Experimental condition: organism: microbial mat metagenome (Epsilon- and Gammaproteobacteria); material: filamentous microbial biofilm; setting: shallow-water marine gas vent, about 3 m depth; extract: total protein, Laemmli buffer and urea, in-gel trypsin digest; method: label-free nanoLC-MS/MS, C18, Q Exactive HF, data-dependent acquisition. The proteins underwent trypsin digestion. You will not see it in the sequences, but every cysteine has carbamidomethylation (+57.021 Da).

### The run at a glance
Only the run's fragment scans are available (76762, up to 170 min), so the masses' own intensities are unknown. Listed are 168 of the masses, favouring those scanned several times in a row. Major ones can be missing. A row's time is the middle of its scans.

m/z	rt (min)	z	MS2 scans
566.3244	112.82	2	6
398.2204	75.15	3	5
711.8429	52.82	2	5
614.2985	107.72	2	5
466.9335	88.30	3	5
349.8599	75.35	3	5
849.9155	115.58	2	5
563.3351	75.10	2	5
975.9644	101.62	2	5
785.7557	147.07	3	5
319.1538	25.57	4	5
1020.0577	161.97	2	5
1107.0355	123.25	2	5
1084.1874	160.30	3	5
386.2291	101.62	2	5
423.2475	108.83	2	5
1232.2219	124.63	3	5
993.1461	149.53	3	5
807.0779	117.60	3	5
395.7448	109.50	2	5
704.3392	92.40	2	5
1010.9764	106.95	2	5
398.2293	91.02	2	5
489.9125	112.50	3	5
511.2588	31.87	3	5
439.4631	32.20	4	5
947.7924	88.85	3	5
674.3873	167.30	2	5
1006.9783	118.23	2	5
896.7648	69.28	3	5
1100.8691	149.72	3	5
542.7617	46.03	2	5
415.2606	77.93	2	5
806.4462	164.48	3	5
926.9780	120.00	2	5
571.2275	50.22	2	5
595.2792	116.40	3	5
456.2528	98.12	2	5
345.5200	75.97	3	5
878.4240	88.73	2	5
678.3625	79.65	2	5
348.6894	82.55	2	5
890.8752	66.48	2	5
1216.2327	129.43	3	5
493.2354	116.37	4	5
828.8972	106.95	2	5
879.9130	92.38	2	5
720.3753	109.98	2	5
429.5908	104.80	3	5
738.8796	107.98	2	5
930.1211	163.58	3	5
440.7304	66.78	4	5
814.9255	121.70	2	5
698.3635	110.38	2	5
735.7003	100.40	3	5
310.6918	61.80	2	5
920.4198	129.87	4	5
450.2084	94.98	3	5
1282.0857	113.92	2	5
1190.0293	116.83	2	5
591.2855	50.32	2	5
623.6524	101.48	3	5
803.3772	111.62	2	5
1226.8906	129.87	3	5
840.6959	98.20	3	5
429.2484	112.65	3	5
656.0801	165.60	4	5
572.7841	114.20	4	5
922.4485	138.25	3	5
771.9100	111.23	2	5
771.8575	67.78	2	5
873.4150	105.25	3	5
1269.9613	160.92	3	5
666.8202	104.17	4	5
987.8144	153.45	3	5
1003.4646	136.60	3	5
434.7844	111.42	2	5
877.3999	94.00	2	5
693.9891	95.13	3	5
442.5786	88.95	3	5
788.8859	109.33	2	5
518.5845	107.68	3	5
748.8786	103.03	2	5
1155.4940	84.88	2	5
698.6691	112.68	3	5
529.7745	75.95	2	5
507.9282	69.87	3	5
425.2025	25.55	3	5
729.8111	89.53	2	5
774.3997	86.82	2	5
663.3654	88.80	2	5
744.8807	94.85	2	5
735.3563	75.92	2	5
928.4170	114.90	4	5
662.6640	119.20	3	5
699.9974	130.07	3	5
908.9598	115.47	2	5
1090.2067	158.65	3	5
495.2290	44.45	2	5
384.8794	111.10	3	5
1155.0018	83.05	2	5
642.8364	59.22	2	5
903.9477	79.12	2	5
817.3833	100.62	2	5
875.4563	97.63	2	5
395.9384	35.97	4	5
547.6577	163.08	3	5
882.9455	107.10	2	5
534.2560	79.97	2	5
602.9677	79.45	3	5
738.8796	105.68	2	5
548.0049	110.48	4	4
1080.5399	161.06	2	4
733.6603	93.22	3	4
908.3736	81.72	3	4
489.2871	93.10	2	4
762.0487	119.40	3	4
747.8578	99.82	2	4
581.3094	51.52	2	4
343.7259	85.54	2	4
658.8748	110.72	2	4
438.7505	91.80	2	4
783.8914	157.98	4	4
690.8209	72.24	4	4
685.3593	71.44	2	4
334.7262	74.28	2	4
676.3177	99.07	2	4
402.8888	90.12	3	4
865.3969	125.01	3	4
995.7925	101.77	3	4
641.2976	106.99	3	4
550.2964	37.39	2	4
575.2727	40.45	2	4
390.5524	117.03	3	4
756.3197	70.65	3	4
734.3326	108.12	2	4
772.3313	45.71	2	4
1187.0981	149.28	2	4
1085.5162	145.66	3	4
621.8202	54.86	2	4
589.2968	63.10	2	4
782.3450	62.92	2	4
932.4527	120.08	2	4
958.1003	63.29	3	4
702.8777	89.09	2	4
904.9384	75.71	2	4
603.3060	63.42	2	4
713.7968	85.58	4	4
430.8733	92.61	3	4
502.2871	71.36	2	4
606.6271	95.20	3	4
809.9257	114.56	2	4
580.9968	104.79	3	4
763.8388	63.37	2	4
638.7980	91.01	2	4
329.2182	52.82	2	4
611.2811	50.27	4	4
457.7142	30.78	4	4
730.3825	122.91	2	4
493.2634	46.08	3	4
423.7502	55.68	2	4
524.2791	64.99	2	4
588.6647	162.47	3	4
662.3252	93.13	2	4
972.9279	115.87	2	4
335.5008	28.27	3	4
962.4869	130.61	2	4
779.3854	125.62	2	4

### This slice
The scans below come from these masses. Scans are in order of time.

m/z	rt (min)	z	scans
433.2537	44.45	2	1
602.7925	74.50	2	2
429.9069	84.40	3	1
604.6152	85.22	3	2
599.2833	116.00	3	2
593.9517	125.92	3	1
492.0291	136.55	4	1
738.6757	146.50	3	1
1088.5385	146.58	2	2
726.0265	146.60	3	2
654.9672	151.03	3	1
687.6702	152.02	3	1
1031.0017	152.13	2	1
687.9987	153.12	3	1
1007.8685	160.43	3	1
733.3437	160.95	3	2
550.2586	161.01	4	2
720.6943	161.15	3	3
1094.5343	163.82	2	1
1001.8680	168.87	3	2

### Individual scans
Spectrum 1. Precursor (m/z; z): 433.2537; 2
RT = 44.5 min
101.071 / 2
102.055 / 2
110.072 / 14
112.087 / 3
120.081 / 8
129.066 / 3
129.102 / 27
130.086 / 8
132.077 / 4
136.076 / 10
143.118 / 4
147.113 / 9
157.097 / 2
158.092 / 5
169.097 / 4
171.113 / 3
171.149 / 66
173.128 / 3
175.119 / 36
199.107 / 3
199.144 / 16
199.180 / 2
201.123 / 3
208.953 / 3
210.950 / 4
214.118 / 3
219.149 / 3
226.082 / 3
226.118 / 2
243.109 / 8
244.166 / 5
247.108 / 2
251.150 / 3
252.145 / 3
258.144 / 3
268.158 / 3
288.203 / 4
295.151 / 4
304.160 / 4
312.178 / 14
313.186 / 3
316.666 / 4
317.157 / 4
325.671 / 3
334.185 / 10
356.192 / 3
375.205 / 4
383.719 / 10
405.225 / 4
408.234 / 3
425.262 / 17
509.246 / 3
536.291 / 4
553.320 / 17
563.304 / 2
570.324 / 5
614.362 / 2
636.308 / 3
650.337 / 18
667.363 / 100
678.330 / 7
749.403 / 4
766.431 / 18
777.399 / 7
Best candidate: VVNQLHR
How sure: 0.99
Peak identities: y1 = 175.119 | y2 = 312.178 | y3 = 425.262 | y4 = 553.320 | y5 = 667.363 | y5^2+ = 334.185 | y6 = 766.431 | y6^2+ = 383.719 | b2 = 199.144 | b3 = 313.186 | y1-NH3 = 158.092 | y2-NH3 = 295.151 | y3-NH3 = 408.234 | y4-NH3 = 536.291 | y5-NH3 = 650.337 | y5-NH3^2+ = 325.671 | y6-NH3 = 749.403 | y6-NH3^2+ = 375.205 | a2 = 171.149 | internal VN = 214.118 | internal NQ = 243.109 | internal LH = 251.150 | internal NQL = 356.192 | imm(Q) = 101.071 | imm(H) = 110.072 | imm(R-NH3) = 112.087

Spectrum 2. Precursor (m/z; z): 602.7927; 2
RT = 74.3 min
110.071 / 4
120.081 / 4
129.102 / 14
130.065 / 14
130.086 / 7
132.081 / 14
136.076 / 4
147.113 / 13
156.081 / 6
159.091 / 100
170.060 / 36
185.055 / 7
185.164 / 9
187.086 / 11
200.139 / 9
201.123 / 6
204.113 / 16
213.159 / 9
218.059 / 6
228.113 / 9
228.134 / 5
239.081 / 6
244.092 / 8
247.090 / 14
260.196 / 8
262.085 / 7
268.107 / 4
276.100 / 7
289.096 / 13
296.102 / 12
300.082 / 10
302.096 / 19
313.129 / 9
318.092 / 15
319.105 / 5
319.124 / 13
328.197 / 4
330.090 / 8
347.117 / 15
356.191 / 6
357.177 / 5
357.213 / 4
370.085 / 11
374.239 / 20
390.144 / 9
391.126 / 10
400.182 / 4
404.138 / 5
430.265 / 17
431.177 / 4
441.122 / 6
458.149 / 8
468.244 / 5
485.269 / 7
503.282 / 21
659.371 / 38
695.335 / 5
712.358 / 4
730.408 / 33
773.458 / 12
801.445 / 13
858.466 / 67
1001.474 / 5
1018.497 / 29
Best candidate: WCGAAGVENIK
How sure: 0.99
Peak identities: y1 = 147.113 | y2 = 260.196 | y3 = 374.239 | y4 = 503.282 | y6 = 659.371 | y7 = 730.408 | y8 = 801.445 | y9 = 858.466 | y10 = 1018.497 | b2 = 347.117 | b3 = 404.138 | y1-H2O = 129.102 | y1-NH3 = 130.086 | y3-NH3 = 357.213 | y4-H2O = 485.269 | y10-NH3 = 1001.474 | a2 = 319.124 | internal NI-CO = 200.139 | internal CG = 218.059 | internal NI = 228.134 | internal EN = 244.092 | internal CGA = 289.096 | internal ENI = 357.177 | internal GVEN = 400.182 | imm(W) = 159.091

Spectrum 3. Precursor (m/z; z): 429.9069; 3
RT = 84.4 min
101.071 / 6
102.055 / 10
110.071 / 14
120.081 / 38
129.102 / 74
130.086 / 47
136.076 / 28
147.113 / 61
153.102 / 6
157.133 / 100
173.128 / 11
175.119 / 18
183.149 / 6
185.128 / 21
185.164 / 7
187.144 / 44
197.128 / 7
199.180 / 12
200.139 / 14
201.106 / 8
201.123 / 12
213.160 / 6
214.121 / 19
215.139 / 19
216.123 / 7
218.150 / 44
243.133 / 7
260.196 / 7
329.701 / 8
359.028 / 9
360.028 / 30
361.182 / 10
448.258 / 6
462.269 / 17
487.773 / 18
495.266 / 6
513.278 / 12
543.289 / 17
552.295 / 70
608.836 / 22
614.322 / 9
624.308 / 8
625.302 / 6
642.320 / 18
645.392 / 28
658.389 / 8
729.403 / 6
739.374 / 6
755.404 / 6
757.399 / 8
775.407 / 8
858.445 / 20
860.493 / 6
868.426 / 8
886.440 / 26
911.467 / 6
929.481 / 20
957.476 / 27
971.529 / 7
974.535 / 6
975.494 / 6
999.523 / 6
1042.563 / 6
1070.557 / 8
Best candidate: ALENLREPFAK
How sure: 0.99
Peak identities: y1 = 147.113 | y2 = 218.150 | y4 = 462.269 | y7 = 860.493 | y8 = 974.535 | y8^2+ = 487.773 | y9^2+ = 552.295 | y10^2+ = 608.836 | b2 = 185.128 | b9 = 1070.557 | y1-H2O = 129.102 | y1-NH3 = 130.086 | y2-H2O = 200.139 | y2-NH3 = 201.123 | y6-H2O = 729.403 | y9-H2O^2+ = 543.289 | a2 = 157.133 | a9 = 1042.563 | internal LE-CO = 215.139 | internal LE = 243.133 | internal ENLR = 513.278 | imm(E) = 102.055 | imm(F) = 120.081

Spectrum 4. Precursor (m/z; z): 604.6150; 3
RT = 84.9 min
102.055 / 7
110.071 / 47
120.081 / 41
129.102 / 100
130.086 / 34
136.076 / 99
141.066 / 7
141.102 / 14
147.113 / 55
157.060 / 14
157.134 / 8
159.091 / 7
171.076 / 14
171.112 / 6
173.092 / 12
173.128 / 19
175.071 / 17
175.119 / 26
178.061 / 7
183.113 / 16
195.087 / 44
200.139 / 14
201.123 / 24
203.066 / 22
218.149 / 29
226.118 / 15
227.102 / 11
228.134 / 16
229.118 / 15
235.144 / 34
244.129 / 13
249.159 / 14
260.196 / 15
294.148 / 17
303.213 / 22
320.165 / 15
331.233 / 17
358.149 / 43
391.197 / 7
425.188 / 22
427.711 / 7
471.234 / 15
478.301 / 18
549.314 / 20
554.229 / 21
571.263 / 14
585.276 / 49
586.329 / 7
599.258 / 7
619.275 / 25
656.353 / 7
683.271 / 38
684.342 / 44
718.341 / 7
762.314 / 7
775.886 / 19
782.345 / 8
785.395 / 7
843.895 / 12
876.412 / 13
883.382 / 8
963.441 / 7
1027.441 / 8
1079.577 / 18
Best candidate: GHYLNVTAGTVEEM[Oxidation]M[Oxidation]K
How sure: 0.99
Peak identities: y1 = 147.113 | y2 = 294.148 | y9 = 1027.441 | b2 = 195.087 | b3 = 358.149 | b4 = 471.234 | b5 = 585.276 | b6 = 684.342 | b7 = 785.395 | y1-H2O = 129.102 | y1-NH3 = 130.086 | y9-CH4SO = 963.441 | a6 = 656.353 | internal YLN = 391.197 | imm(E) = 102.055 | imm(H) = 110.071 | imm(Y) = 136.076

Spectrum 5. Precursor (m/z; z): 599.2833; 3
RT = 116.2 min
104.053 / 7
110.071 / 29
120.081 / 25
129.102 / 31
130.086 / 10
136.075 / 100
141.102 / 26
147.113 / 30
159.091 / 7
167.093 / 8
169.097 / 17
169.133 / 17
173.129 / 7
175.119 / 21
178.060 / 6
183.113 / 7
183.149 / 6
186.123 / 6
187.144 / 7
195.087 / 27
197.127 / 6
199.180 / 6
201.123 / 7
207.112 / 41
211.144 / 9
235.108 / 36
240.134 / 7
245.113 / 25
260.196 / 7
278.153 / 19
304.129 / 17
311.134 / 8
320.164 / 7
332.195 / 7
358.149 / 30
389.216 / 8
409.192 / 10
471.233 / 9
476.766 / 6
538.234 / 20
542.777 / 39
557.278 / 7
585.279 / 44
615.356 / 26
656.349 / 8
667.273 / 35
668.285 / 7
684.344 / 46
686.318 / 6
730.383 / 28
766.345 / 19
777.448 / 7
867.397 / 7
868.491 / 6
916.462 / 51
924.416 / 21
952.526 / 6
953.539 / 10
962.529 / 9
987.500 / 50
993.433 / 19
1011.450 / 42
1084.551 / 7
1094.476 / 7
Compared with scan 4, this peptide measures about 16.00 Da lighter. Shared peaks include that scan's b2, b3, b4, b5, b6 and y1. Moved by the same mass: that scan's y2 to 278.153, y9 to 1011.450.
Best candidate: GHYLNVTAGTVEEM[Oxidation]MK
How sure: 0.95
Peak identities: y1 = 147.113 | y2 = 278.153 | y9 = 1011.450 | b2 = 195.087 | b3 = 358.149 | b4 = 471.233 | b5 = 585.279 | b6 = 684.344 | b11^2+ = 557.278 | b13^2+ = 686.318 | y1-H2O = 129.102 | y1-NH3 = 130.086 | y9-H2O = 993.433 | y10-H2O = 1094.476 | a2 = 167.093 | a6 = 656.349 | imm(M) = 104.053 | imm(H) = 110.071 | imm(Y) = 136.075

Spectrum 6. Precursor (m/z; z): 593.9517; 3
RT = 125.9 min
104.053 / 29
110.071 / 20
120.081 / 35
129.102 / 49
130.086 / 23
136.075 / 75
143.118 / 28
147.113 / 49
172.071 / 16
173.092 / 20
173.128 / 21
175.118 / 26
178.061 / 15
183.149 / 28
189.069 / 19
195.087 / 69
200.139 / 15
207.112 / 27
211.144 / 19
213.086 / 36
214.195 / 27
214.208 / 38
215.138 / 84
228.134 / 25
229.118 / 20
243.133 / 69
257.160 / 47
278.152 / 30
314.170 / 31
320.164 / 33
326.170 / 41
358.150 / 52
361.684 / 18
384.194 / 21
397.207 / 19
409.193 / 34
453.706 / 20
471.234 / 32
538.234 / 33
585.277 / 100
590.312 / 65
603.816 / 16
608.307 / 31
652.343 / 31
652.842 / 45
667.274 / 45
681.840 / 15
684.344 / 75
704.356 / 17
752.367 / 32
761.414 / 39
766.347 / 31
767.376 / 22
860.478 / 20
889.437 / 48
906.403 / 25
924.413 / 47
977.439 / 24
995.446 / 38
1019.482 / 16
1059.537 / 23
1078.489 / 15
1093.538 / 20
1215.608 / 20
Relative to scan 5, the neutral mass is about 15.99 Da lighter. The peaks in common include that scan's b2, b3, b4, b5, b6, y1 and y2. Shifted by that mass: scan 5's y9 to 995.446.
Best candidate: GHYLNVTAGTVEEMMK
How sure: 0.99
Peak identities: y1 = 147.113 | y2 = 278.152 | y3 = 409.193 | y4 = 538.234 | y5 = 667.274 | y6 = 766.347 | y8 = 924.413 | y9 = 995.446 | b2 = 195.087 | b3 = 358.150 | b4 = 471.234 | b5 = 585.277 | b6 = 684.344 | y1-H2O = 129.102 | y1-NH3 = 130.086 | y8-H2O = 906.403 | y8-H2O^2+ = 453.706 | y9-H2O = 977.439 | y10-H2O = 1078.489 | b7-H2O = 767.376 | b7-H2O^2+ = 384.194 | internal TA = 173.092 | internal LN-CO = 200.139 | internal LN = 228.134 | internal VE = 229.118 | imm(M) = 104.053 | imm(H) = 110.071 | imm(Y) = 136.075
Probable co-eluting peptide: GGGIPDLIAVGQNPSGTTK, 3+, precursor 594.65. Ions: b3 = 172.071 | y6 = 590.312 | y7 = 704.356 | y9 = 889.437 | y11 = 1059.537

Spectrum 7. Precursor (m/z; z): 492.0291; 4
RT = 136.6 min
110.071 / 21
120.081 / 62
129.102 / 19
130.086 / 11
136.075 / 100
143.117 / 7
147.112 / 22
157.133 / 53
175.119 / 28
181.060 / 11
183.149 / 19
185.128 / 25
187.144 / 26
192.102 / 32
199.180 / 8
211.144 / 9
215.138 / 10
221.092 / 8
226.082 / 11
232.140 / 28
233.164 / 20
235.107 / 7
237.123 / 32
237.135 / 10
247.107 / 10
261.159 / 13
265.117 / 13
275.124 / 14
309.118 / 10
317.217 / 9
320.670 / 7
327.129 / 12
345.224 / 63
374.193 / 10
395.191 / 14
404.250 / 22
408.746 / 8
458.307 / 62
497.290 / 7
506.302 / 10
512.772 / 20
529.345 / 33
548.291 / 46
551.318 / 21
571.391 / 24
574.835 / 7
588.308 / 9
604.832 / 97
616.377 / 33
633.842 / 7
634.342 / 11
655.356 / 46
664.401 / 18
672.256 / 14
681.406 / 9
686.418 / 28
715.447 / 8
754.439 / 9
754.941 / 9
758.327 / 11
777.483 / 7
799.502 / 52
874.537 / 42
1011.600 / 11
Best candidate: ENTLFLVHHPLIFSGLK
How sure: 0.99
Peak identities: y1 = 147.112 | y3 = 317.217 | y4 = 404.250 | y5 = 551.318 | y6 = 664.401 | y7 = 777.483 | y8 = 874.537 | y9 = 1011.600 | y9^2+ = 506.302 | y10^2+ = 574.835 | y13^2+ = 754.439 | y1-H2O = 129.102 | y1-NH3 = 130.086 | b2-H2O = 226.082 | b3-H2O = 327.129 | internal VHH = 374.193 | internal FLVH = 497.290 | imm(H) = 110.071 | imm(F) = 120.081 | y13^2+ iso1 = 754.941

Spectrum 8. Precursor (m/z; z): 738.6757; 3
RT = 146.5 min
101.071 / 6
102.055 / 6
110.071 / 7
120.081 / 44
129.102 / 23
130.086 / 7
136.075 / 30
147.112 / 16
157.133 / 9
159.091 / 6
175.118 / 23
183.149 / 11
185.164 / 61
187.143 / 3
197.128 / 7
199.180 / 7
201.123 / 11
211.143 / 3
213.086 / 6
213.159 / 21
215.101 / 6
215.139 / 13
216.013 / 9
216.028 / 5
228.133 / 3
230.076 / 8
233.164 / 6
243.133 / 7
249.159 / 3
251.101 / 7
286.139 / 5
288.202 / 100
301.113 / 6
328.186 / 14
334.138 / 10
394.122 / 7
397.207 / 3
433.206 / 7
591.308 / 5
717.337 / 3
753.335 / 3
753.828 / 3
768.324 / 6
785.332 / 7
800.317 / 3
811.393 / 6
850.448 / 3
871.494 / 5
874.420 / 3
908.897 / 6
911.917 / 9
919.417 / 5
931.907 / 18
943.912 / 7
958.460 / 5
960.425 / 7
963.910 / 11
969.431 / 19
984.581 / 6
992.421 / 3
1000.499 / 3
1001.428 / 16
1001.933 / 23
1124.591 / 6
Best candidate: IVDAFVPLSEM[Oxidation]FGYSTDLR and a calcium ion in place of two protons (+37.947 Da), position not fixed by the fragments
How sure: 0.35
Peak identities: y1 = 175.118 | y2 = 288.202 | y5 = 591.308 | y7 = 811.393 | y8 = 958.460 | y13^2+ = 785.332 | y16^2+ = 943.912 | y17^2+ = 1001.428 | b2 = 213.159 | b3 = 328.186 | y13-CH4SO^2+ = 753.335 | y16-CH4SO^2+ = 911.917 | y17-CH4SO^2+ = 969.431 | y17-H2O^2+ = 992.421 | a2 = 185.164 | precursor-CH4SO^3+ = 717.337 | internal PL-CO = 183.149 | internal VP = 197.128 | internal LS = 201.123 | internal PL = 211.143 | internal VD = 215.101 | internal YS = 251.101 | internal VDA = 286.139 | internal DAF = 334.138 | internal VDAF = 433.206 | imm(F) = 120.081 | imm(Y) = 136.075 | y17^2+ iso1 = 1001.933

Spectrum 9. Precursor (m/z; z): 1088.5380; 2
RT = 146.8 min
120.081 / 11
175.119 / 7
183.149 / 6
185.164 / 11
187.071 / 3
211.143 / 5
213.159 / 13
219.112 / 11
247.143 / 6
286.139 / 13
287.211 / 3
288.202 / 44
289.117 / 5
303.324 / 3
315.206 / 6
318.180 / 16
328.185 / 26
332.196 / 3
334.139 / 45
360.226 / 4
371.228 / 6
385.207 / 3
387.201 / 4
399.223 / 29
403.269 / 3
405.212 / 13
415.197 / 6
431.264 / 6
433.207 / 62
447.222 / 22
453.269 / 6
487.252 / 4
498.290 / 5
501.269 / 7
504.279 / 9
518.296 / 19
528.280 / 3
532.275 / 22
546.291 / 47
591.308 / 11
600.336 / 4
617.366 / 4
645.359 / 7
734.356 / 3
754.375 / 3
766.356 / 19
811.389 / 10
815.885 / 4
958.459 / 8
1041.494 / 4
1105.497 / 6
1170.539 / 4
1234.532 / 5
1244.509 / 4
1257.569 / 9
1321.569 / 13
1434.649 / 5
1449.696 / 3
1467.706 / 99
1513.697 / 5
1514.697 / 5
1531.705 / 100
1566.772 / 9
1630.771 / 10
Best candidate: IVDAFVPLSEM[Oxidation]FGYSTDLR
How sure: 0.99
Peak identities: y1 = 175.119 | y2 = 288.202 | y4 = 504.279 | y5 = 591.308 | y6 = 754.375 | y7 = 811.389 | y8 = 958.459 | y9 = 1105.497 | y10 = 1234.532 | y11 = 1321.569 | y12 = 1434.649 | y13 = 1531.705 | y13^2+ = 766.356 | y14 = 1630.771 | y14^2+ = 815.885 | b2 = 213.159 | b3 = 328.185 | b4 = 399.223 | b5 = 546.291 | b6 = 645.359 | y4-NH3 = 487.252 | y9-CH4SO = 1041.494 | y10-CH4SO = 1170.539 | y11-CH4SO = 1257.569 | y13-CH4SO = 1467.706 | y13-H2O = 1513.697 | y13-CH4SO^2+ = 734.356 | y14-CH4SO = 1566.772 | b5-H2O = 528.280 | a2 = 185.164 | a4 = 371.228 | a5 = 518.296 | a6 = 617.366 | internal PL-CO = 183.149 | internal DA = 187.071 | internal PL = 211.143 | internal AF = 219.112 | internal FV = 247.143 | internal VDA = 286.139 | internal AFV = 318.180 | internal DAF = 334.139 | internal VDAF = 433.207 | imm(F) = 120.081 | y13-H2O iso1 = 1514.697

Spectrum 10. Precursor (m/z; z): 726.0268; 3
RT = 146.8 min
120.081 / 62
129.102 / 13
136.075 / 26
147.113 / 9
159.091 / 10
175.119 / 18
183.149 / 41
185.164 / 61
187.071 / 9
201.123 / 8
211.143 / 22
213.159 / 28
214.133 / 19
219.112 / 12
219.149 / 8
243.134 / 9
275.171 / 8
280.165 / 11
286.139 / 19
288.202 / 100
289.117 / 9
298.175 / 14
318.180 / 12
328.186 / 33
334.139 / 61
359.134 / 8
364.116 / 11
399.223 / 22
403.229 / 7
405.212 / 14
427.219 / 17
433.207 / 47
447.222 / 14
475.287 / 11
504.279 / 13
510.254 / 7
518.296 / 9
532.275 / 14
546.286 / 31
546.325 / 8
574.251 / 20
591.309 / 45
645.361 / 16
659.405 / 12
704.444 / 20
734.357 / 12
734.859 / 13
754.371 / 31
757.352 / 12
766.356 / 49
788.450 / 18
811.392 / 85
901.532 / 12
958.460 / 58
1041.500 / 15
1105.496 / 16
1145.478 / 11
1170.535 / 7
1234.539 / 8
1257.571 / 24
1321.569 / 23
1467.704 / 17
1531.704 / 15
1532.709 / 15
Same neutral mass as scan 9, at another charge and at about the same time. Shared peaks include that scan's y6, y7, y8, y9, y10, y11, y13 and y13^2+.
Best candidate: IVDAFVPLSEM[Oxidation]FGYSTDLR
How sure: 0.99
Peak identities: y1 = 175.119 | y2 = 288.202 | y3 = 403.229 | y4 = 504.279 | y5 = 591.309 | y6 = 754.371 | y7 = 811.392 | y8 = 958.460 | y9 = 1105.496 | y10 = 1234.539 | y11 = 1321.569 | y13 = 1531.704 | y13^2+ = 766.356 | b2 = 213.159 | b3 = 328.186 | b4 = 399.223 | b5 = 546.286 | b6 = 645.361 | y9-CH4SO = 1041.500 | y10-CH4SO = 1170.535 | y11-CH4SO = 1257.571 | y13-CH4SO = 1467.704 | y13-CH4SO^2+ = 734.357 | y13-H2O^2+ = 757.352 | a2 = 185.164 | a5 = 518.296 | internal PL-CO = 183.149 | internal DA = 187.071 | internal LS = 201.123 | internal PL = 211.143 | internal AF = 219.112 | internal PLS-H2O = 280.165 | internal VDA = 286.139 | internal PLS = 298.175 | internal AFV = 318.180 | internal DAF = 334.139 | internal SEM[Oxidation] = 364.116 | internal PLSE = 427.219 | internal VDAF = 433.207 | internal PLSEM[Oxidation] = 574.251 | imm(F) = 120.081 | imm(Y) = 136.075 | y13-CH4SO^2+ iso1 = 734.859 | y13 iso1 = 1532.709

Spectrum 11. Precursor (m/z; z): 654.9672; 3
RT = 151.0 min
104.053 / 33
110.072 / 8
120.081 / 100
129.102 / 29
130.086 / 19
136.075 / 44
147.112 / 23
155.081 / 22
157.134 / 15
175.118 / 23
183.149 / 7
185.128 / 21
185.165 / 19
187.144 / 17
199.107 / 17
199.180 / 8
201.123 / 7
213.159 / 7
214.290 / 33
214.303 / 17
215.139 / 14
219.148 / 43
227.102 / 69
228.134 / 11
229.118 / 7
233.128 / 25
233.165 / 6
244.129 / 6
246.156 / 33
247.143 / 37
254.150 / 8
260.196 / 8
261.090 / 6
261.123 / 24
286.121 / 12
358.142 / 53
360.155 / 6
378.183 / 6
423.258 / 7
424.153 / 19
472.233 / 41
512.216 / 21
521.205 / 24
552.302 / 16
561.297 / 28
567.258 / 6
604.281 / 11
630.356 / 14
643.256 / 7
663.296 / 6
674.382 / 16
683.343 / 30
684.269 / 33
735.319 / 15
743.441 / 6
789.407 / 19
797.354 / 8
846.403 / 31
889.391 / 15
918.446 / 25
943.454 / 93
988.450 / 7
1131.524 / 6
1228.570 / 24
Best candidate: unknown

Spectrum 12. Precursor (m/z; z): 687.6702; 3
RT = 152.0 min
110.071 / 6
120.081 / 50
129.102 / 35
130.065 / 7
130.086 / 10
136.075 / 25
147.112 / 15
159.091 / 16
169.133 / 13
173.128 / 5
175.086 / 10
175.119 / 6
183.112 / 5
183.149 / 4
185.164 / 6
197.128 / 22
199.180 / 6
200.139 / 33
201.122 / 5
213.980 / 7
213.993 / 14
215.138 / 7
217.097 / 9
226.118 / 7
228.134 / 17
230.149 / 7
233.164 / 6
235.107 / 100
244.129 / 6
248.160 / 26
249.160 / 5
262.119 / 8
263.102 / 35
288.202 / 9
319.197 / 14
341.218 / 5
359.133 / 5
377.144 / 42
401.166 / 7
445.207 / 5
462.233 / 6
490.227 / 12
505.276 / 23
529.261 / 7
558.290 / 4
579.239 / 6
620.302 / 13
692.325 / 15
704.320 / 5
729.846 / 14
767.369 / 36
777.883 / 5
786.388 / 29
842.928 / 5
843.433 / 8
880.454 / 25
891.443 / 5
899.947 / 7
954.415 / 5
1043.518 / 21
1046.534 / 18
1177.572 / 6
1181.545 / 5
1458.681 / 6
Best candidate: DFNILGDDKYIFDWATK
How sure: 0.99
Peak identities: y1 = 147.112 | y2 = 248.160 | y3 = 319.197 | y4 = 505.276 | y5 = 620.302 | y6 = 767.369 | y7 = 880.454 | y8 = 1043.518 | y12 = 1458.681 | y12^2+ = 729.846 | y13^2+ = 786.388 | y14^2+ = 842.928 | y15^2+ = 899.947 | b2 = 263.102 | b3 = 377.144 | b4 = 490.227 | b10 = 1181.545 | y1-H2O = 129.102 | y1-NH3 = 130.086 | y2-H2O = 230.149 | y11-H2O^2+ = 692.325 | y15-NH3^2+ = 891.443 | b3-H2O = 359.133 | a2 = 235.107 | a4 = 462.233 | internal NI-CO = 200.139 | internal NI = 228.134 | internal DK = 244.129 | internal FN = 262.119 | internal NIL = 341.218 | internal LGDD = 401.166 | imm(F) = 120.081 | imm(Y) = 136.075 | imm(W) = 159.091 | y14^2+ iso1 = 843.433

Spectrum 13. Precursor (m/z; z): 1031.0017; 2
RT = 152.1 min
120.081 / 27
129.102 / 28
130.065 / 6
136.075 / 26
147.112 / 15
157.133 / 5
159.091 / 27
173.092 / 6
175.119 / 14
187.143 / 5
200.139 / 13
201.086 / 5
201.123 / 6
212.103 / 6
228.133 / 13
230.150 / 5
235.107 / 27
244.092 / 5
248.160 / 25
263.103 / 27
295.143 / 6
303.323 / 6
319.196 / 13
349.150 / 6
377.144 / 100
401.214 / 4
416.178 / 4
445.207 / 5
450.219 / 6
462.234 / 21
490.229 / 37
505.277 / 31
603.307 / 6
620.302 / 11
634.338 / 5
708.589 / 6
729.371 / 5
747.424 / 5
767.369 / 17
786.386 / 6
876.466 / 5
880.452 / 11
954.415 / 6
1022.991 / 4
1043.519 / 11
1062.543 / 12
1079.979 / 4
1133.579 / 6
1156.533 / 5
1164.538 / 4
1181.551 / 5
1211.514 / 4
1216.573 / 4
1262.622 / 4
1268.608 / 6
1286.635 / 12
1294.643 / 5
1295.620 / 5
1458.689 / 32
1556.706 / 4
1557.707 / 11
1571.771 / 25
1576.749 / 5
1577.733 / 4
The same neutral mass as scan 12, in a different charge state and at about the same time. Shared peaks include that scan's y3, y4, y5, y6, y7, y8, y12 and y13^2+.
Best candidate: DFNILGDDKYIFDWATK
How sure: 0.99
Peak identities: y1 = 147.112 | y2 = 248.160 | y3 = 319.196 | y4 = 505.277 | y5 = 620.302 | y6 = 767.369 | y7 = 880.452 | y8 = 1043.519 | y10 = 1286.635 | y12 = 1458.689 | y13 = 1571.771 | y13^2+ = 786.386 | b2 = 263.103 | b3 = 377.144 | b4 = 490.229 | b5 = 603.307 | b10 = 1181.551 | b11 = 1294.643 | b13 = 1556.706 | y1-H2O = 129.102 | y2-H2O = 230.150 | a2 = 235.107 | a3 = 349.150 | a4 = 462.234 | internal AT = 173.092 | internal NI-CO = 200.139 | internal NI = 228.133 | internal GDDK = 416.178 | imm(F) = 120.081 | imm(Y) = 136.075 | imm(W) = 159.091

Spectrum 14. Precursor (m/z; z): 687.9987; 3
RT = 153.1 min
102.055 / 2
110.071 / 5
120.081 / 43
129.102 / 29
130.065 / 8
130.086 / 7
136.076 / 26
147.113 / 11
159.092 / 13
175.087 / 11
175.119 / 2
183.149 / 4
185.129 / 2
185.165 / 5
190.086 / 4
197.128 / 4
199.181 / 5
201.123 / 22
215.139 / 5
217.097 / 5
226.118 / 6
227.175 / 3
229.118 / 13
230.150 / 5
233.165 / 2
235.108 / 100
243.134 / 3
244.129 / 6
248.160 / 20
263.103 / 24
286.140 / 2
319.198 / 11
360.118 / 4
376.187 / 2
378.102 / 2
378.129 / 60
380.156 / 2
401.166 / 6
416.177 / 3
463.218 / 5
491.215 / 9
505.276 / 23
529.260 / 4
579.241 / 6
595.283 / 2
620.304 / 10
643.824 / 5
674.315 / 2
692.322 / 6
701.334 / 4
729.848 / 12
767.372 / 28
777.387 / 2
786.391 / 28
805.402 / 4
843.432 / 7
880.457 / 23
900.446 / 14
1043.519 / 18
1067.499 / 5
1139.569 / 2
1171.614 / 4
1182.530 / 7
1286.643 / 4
Against scan 13, the neutral mass is about 0.99 Da heavier. Shared peaks include that scan's y3, y4, y5, y6, y7, y8, y10 and y13^2+. Shifted by that mass: that scan's b3 to 378.129, b4 to 491.215, b10 to 1182.530.
Best candidate: DFN[Deamidated]ILGDDKYIFDWATK
How sure: 0.99
Peak identities: y1 = 147.113 | y2 = 248.160 | y3 = 319.198 | y4 = 505.276 | y5 = 620.304 | y6 = 767.372 | y7 = 880.457 | y8 = 1043.519 | y9 = 1171.614 | y10 = 1286.643 | y10^2+ = 643.824 | y11^2+ = 701.334 | y12^2+ = 729.848 | y13^2+ = 786.391 | y15^2+ = 900.446 | b2 = 263.103 | b3 = 378.129 | b4 = 491.215 | b10 = 1182.530 | y1-H2O = 129.102 | y1-NH3 = 130.086 | y2-H2O = 230.150 | y13-H2O^2+ = 777.387 | b3-H2O = 360.118 | a2 = 235.108 | a4 = 463.218 | internal IL-CO = 199.181 | internal N[Deamidated]I-CO = 201.123 | internal IL = 227.175 | internal N[Deamidated]I = 229.118 | internal DK = 244.129 | internal LGD = 286.140 | internal FN[Deamidated]I = 376.187 | internal LGDD = 401.166 | internal GDDK = 416.177 | imm(F) = 120.081 | imm(Y) = 136.076 | imm(W) = 159.092

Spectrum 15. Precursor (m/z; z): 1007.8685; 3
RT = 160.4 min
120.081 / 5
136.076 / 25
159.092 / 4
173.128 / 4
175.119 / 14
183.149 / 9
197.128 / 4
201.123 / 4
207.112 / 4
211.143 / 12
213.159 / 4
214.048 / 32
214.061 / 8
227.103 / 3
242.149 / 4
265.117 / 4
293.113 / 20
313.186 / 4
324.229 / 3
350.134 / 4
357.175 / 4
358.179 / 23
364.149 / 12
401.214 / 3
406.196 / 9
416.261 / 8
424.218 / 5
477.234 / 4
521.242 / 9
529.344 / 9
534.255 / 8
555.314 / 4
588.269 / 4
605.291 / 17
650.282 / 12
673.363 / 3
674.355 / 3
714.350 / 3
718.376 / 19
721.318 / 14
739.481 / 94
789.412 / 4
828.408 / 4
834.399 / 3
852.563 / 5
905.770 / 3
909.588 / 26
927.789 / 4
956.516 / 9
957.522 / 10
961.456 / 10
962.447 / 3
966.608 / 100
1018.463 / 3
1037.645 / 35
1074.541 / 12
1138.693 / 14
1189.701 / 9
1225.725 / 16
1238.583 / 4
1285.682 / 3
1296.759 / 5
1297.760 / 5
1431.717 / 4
Best candidate: YELQAIAGDLPLM[Oxidation]YEASTAGGIPIIGALR as its M+2 isotope
How sure: 0.95
Peak identities: y1 = 175.119 | y4 = 416.261 | y5 = 529.344 | y7 = 739.481 | y8 = 852.563 | y9 = 909.588 | y10 = 966.608 | y11 = 1037.645 | y12 = 1138.693 | y13 = 1225.725 | y14 = 1296.759 | b2 = 293.113 | b3 = 406.196 | b4 = 534.255 | b5 = 605.291 | b6 = 718.376 | b7 = 789.412 | b9 = 961.456 | b10 = 1074.541 | b13 = 1431.717 | b5-NH3 = 588.269 | a2 = 265.117 | internal LP-CO = 183.149 | internal LP = 211.143 | internal LQ = 242.149 | internal LQA = 313.186 | internal LPL = 324.229 | internal IAGD = 357.175 | internal PLM[Oxidation] = 358.179 | internal YEA = 364.149 | internal PLM[Oxidation]Y = 521.242 | internal PLM[Oxidation]YE = 650.282 | internal PLM[Oxidation]YEA = 721.318 | imm(Y) = 136.076 | y14 iso1 = 1297.760

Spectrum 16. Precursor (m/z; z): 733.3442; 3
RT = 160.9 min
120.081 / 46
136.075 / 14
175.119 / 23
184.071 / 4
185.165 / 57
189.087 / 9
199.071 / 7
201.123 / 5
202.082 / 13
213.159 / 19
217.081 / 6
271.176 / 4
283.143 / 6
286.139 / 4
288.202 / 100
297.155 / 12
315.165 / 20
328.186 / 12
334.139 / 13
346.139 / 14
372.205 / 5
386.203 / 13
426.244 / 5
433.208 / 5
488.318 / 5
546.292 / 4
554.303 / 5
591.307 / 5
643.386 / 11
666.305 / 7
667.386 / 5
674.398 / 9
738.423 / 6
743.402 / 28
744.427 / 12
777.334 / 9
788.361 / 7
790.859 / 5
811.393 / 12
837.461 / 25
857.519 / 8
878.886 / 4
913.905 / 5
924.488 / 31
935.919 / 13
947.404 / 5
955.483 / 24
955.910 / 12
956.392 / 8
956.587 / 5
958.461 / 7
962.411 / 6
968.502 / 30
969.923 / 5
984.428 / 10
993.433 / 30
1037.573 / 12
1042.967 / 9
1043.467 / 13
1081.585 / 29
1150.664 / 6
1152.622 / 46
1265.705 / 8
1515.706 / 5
Compared with scan 9, the neutral mass is about 21.95 Da heavier. The peaks in common include that scan's b2, b3, b5, y1, y2, y5, y7 and y8. Moved by the same mass, divided by the ion's charge: that scan's y13^2+ to 777.334.
Best candidate: IVDAFVPLSEMFGYSTDLR, carrying a calcium ion in place of two protons (+37.947 Da) at an undetermined site
How sure: 0.90
Peak identities: y1 = 175.119 | y2 = 288.202 | y5 = 591.307 | y7 = 811.393 | y8 = 958.461 | y13^2+ = 777.334 | y16^2+ = 935.919 | y17^2+ = 993.433 | y18^2+ = 1042.967 | b2 = 213.159 | b3 = 328.186 | b5 = 546.292 | y2-NH3 = 271.176 | y3-NH3 = 386.203 | y17-H2O^2+ = 984.428 | a2 = 185.165 | internal ST = 189.087 | internal TD-H2O = 199.071 | internal LS = 201.123 | internal TD = 217.081 | internal VDA = 286.139 | internal DAF = 334.139 | internal VDAF = 433.208 | imm(F) = 120.081 | imm(Y) = 136.075 | y18^2+ iso1 = 1043.467

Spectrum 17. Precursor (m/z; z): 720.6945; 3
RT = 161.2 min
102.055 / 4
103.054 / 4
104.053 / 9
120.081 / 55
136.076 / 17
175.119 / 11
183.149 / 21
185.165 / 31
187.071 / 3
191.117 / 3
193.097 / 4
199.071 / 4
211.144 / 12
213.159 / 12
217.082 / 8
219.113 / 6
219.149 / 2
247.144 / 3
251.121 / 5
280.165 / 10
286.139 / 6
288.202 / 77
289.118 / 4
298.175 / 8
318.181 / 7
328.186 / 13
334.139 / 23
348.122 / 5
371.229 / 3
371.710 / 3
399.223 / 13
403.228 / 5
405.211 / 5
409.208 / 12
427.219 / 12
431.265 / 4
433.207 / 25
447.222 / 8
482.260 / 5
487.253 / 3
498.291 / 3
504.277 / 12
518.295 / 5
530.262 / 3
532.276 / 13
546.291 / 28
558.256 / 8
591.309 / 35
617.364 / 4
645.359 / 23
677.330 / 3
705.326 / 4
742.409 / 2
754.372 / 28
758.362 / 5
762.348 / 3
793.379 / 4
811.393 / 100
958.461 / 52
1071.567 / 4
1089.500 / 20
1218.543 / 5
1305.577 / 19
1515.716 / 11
Compared with scan 10, this peptide measures about 16.00 Da lighter. Shared peaks include scan 10's y1, y2, y3, y4, y5, y6, y7 and y8. Shifted by that mass, divided by the ion's charge: that scan's y9 to 1089.500, y10 to 1218.543, y11 to 1305.577, y13 to 1515.716, y13^2+ to 758.362.
Best candidate: IVDAFVPLSEMFGYSTDLR
How sure: 0.99
Peak identities: y1 = 175.119 | y2 = 288.202 | y3 = 403.228 | y4 = 504.277 | y5 = 591.309 | y6 = 754.372 | y7 = 811.393 | y8 = 958.461 | y9 = 1089.500 | y10 = 1218.543 | y11 = 1305.577 | y13 = 1515.716 | y13^2+ = 758.362 | b2 = 213.159 | b3 = 328.186 | b4 = 399.223 | b5 = 546.291 | b6 = 645.359 | b7 = 742.409 | b10 = 1071.567 | y4-NH3 = 487.253 | y7-H2O = 793.379 | a2 = 185.165 | a4 = 371.229 | a5 = 518.295 | a6 = 617.364 | internal PL-CO = 183.149 | internal DA = 187.071 | internal AF-CO = 191.117 | internal SE-H2O = 199.071 | internal PL = 211.144 | internal SE = 217.082 | internal AF = 219.113 | internal FV-CO = 219.149 | internal FV = 247.144 | internal PLS-H2O = 280.165 | internal VDA = 286.139 | internal PLS = 298.175 | internal AFV = 318.181 | internal DAF = 334.139 | internal SEM = 348.122 | internal PLSE = 427.219 | internal VDAF = 433.207 | internal PLSEM = 558.256 | internal PLSEMF = 705.326 | imm(E) = 102.055 | imm(M) = 104.053 | imm(F) = 120.081 | imm(Y) = 136.076

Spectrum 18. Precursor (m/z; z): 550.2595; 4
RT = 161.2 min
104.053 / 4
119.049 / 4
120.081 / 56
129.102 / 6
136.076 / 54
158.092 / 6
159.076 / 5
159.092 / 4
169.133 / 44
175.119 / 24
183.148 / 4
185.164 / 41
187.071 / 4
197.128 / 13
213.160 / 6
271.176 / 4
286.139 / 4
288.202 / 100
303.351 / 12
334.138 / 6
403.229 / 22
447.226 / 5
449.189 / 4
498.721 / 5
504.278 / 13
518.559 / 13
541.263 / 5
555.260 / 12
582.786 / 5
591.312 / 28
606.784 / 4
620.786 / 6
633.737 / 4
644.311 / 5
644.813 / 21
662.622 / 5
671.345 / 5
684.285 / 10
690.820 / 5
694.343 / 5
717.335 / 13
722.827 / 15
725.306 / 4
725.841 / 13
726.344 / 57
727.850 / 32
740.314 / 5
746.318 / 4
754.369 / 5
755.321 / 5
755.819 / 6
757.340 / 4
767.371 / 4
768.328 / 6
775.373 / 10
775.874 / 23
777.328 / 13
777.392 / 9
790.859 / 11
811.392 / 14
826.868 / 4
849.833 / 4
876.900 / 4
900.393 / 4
Same neutral mass as scan 16, at another charge and at about the same time. Recurring here: that scan's b2, y1, y2, y5, y7 and y13^2+.
Best candidate: IVDAFVPLSEMFGYSTDLR + a calcium ion in place of two protons (+37.947 Da) (site open)
How sure: 0.90
Peak identities: y1 = 175.119 | y2 = 288.202 | y3 = 403.229 | y4 = 504.278 | y5 = 591.312 | y6 = 754.369 | y7 = 811.392 | y13^2+ = 777.328 | y14^2+ = 826.868 | y15^2+ = 900.393 | b2 = 213.160 | y1-NH3 = 158.092 | y2-NH3 = 271.176 | y13-H2O^2+ = 768.328 | a2 = 185.164 | internal DA-CO = 159.076 | internal VP-CO = 169.133 | internal DA = 187.071 | internal VP = 197.128 | internal VDA = 286.139 | internal DAF = 334.138 | imm(M) = 104.053 | imm(F) = 120.081 | imm(Y) = 136.076

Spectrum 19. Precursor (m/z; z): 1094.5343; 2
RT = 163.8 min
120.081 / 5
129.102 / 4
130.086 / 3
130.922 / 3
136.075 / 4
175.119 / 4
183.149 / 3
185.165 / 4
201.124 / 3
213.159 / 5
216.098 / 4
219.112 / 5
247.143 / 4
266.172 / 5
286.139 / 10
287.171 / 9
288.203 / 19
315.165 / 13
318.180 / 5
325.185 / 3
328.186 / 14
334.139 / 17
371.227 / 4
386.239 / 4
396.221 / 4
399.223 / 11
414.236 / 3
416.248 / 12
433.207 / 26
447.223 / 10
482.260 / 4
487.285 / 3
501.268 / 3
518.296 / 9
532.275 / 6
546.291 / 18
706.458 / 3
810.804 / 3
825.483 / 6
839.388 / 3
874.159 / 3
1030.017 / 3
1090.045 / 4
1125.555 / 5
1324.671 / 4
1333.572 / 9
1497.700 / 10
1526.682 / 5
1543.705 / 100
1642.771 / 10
Compared with scan 17, the neutral mass is about 27.99 Da heavier. Recurring here: that scan's b2, b3, b4, b5, y1 and y2. Moved by the same mass: scan 17's y4 to 532.275, y7 to 839.388, y11 to 1333.572, y13 to 1543.705.
Best candidate: IVDAFVPLSEMFGYST[Formyl]DLR
How sure: 0.80
Alternative assignments: IVDAFVPLSEMFGYS[Formyl]TDLR 0.05
The doubt is over which residue is modified.
Peak identities for the leading candidate: y1 = 175.119 | y2 = 288.203 | y4 = 532.275 | y7 = 839.388 | y11 = 1333.572 | y13 = 1543.705 | y14 = 1642.771 | b2 = 213.159 | b3 = 328.186 | b4 = 399.223 | b5 = 546.291 | y13-NH3 = 1526.682 | a2 = 185.165 | a4 = 371.227 | a5 = 518.296 | internal LS = 201.124 | internal AF = 219.112 | internal FV = 247.143 | internal VDA = 286.139 | internal AFV = 318.180 | internal DAF = 334.139 | internal VDAF = 433.207 | imm(F) = 120.081 | imm(Y) = 136.075

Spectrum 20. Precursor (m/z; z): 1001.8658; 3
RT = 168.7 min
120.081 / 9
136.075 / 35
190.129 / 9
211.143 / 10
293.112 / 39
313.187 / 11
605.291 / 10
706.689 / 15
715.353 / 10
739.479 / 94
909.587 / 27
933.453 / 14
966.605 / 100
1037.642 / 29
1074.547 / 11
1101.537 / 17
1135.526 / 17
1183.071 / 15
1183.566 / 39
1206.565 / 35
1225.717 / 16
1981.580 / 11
Best candidate: YELQAIAGDLPLMYEASTAGGIPIIGALR
How sure: 0.90
Peak identities: y7 = 739.479 | y9 = 909.587 | y10 = 966.605 | y11 = 1037.642 | y13 = 1225.717 | b2 = 293.112 | b5 = 605.291 | b10 = 1074.547 | internal LP = 211.143 | internal LQA = 313.187 | imm(Y) = 136.075

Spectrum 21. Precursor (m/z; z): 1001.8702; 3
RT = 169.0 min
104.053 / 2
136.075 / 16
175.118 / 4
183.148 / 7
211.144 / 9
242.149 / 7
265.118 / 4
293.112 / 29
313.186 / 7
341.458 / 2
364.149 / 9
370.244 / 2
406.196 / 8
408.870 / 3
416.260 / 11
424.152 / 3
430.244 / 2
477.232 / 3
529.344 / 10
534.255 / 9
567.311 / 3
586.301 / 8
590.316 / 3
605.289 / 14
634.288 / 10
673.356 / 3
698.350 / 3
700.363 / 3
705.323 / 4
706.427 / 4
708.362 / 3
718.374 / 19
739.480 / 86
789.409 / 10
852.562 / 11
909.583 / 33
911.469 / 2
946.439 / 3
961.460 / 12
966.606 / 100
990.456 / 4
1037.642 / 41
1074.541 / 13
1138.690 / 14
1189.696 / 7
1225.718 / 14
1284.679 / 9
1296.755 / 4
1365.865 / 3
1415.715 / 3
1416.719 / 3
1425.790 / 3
The same precursor as scan 20 and at about the same time. Recurring here: that scan's b2, b5, b10, y7, y9, y10, y11 and y13.
Best candidate: YELQAIAGDLPLMYEASTAGGIPIIGALR
How sure: 0.99
Peak identities: y1 = 175.118 | y4 = 416.260 | y5 = 529.344 | y7 = 739.480 | y7^2+ = 370.244 | y8 = 852.562 | y9 = 909.583 | y10 = 966.606 | y11 = 1037.642 | y12 = 1138.690 | y13 = 1225.718 | y14 = 1296.755 | y15 = 1425.790 | b2 = 293.112 | b3 = 406.196 | b4 = 534.255 | b5 = 605.289 | b6 = 718.374 | b7 = 789.409 | b9 = 961.460 | b10 = 1074.541 | b12 = 1284.679 | b13 = 1415.715 | b6-H2O = 700.363 | a2 = 265.118 | internal LP-CO = 183.148 | internal LP = 211.144 | internal LQ = 242.149 | internal LQA = 313.186 | internal YEA = 364.149 | internal MYE = 424.152 | internal PLMYE = 634.288 | internal PLMYEA = 705.323 | imm(M) = 104.053 | imm(Y) = 136.075 | b13 iso1 = 1416.719

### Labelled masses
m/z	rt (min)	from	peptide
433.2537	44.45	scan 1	VVNQLHR
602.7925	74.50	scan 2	WCGAAGVENIK
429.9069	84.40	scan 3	ALENLREPFAK
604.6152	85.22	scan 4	GHYLNVTAGTVEEM[Oxidation]M[Oxidation]K
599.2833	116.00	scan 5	GHYLNVTAGTVEEM[Oxidation]MK
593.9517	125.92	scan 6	GHYLNVTAGTVEEMMK
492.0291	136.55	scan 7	ENTLFLVHHPLIFSGLK
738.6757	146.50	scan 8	IVDAFVPLSEM[Oxidation]FGYSTDLR with a calcium ion in place of two protons (+37.947 Da) (unlocalised) (only a guess)
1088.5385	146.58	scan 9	IVDAFVPLSEM[Oxidation]FGYSTDLR
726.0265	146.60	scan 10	IVDAFVPLSEM[Oxidation]FGYSTDLR
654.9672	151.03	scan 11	unassigned
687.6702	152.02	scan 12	DFNILGDDKYIFDWATK
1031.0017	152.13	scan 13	DFNILGDDKYIFDWATK
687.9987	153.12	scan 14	DFN[Deamidated]ILGDDKYIFDWATK
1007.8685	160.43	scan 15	YELQAIAGDLPLM[Oxidation]YEASTAGGIPIIGALR as its M+2 isotope
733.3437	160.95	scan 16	IVDAFVPLSEMFGYSTDLR and a calcium ion in place of two protons (+37.947 Da), position not fixed by the fragments
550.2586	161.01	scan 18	IVDAFVPLSEMFGYSTDLR + a calcium ion in place of two protons (+37.947 Da) (site open)
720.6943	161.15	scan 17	IVDAFVPLSEMFGYSTDLR
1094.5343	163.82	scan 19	IVDAFVPLSEMFGYST[Formyl]DLR (site uncertain)
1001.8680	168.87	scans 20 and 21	YELQAIAGDLPLMYEASTAGGIPIIGALR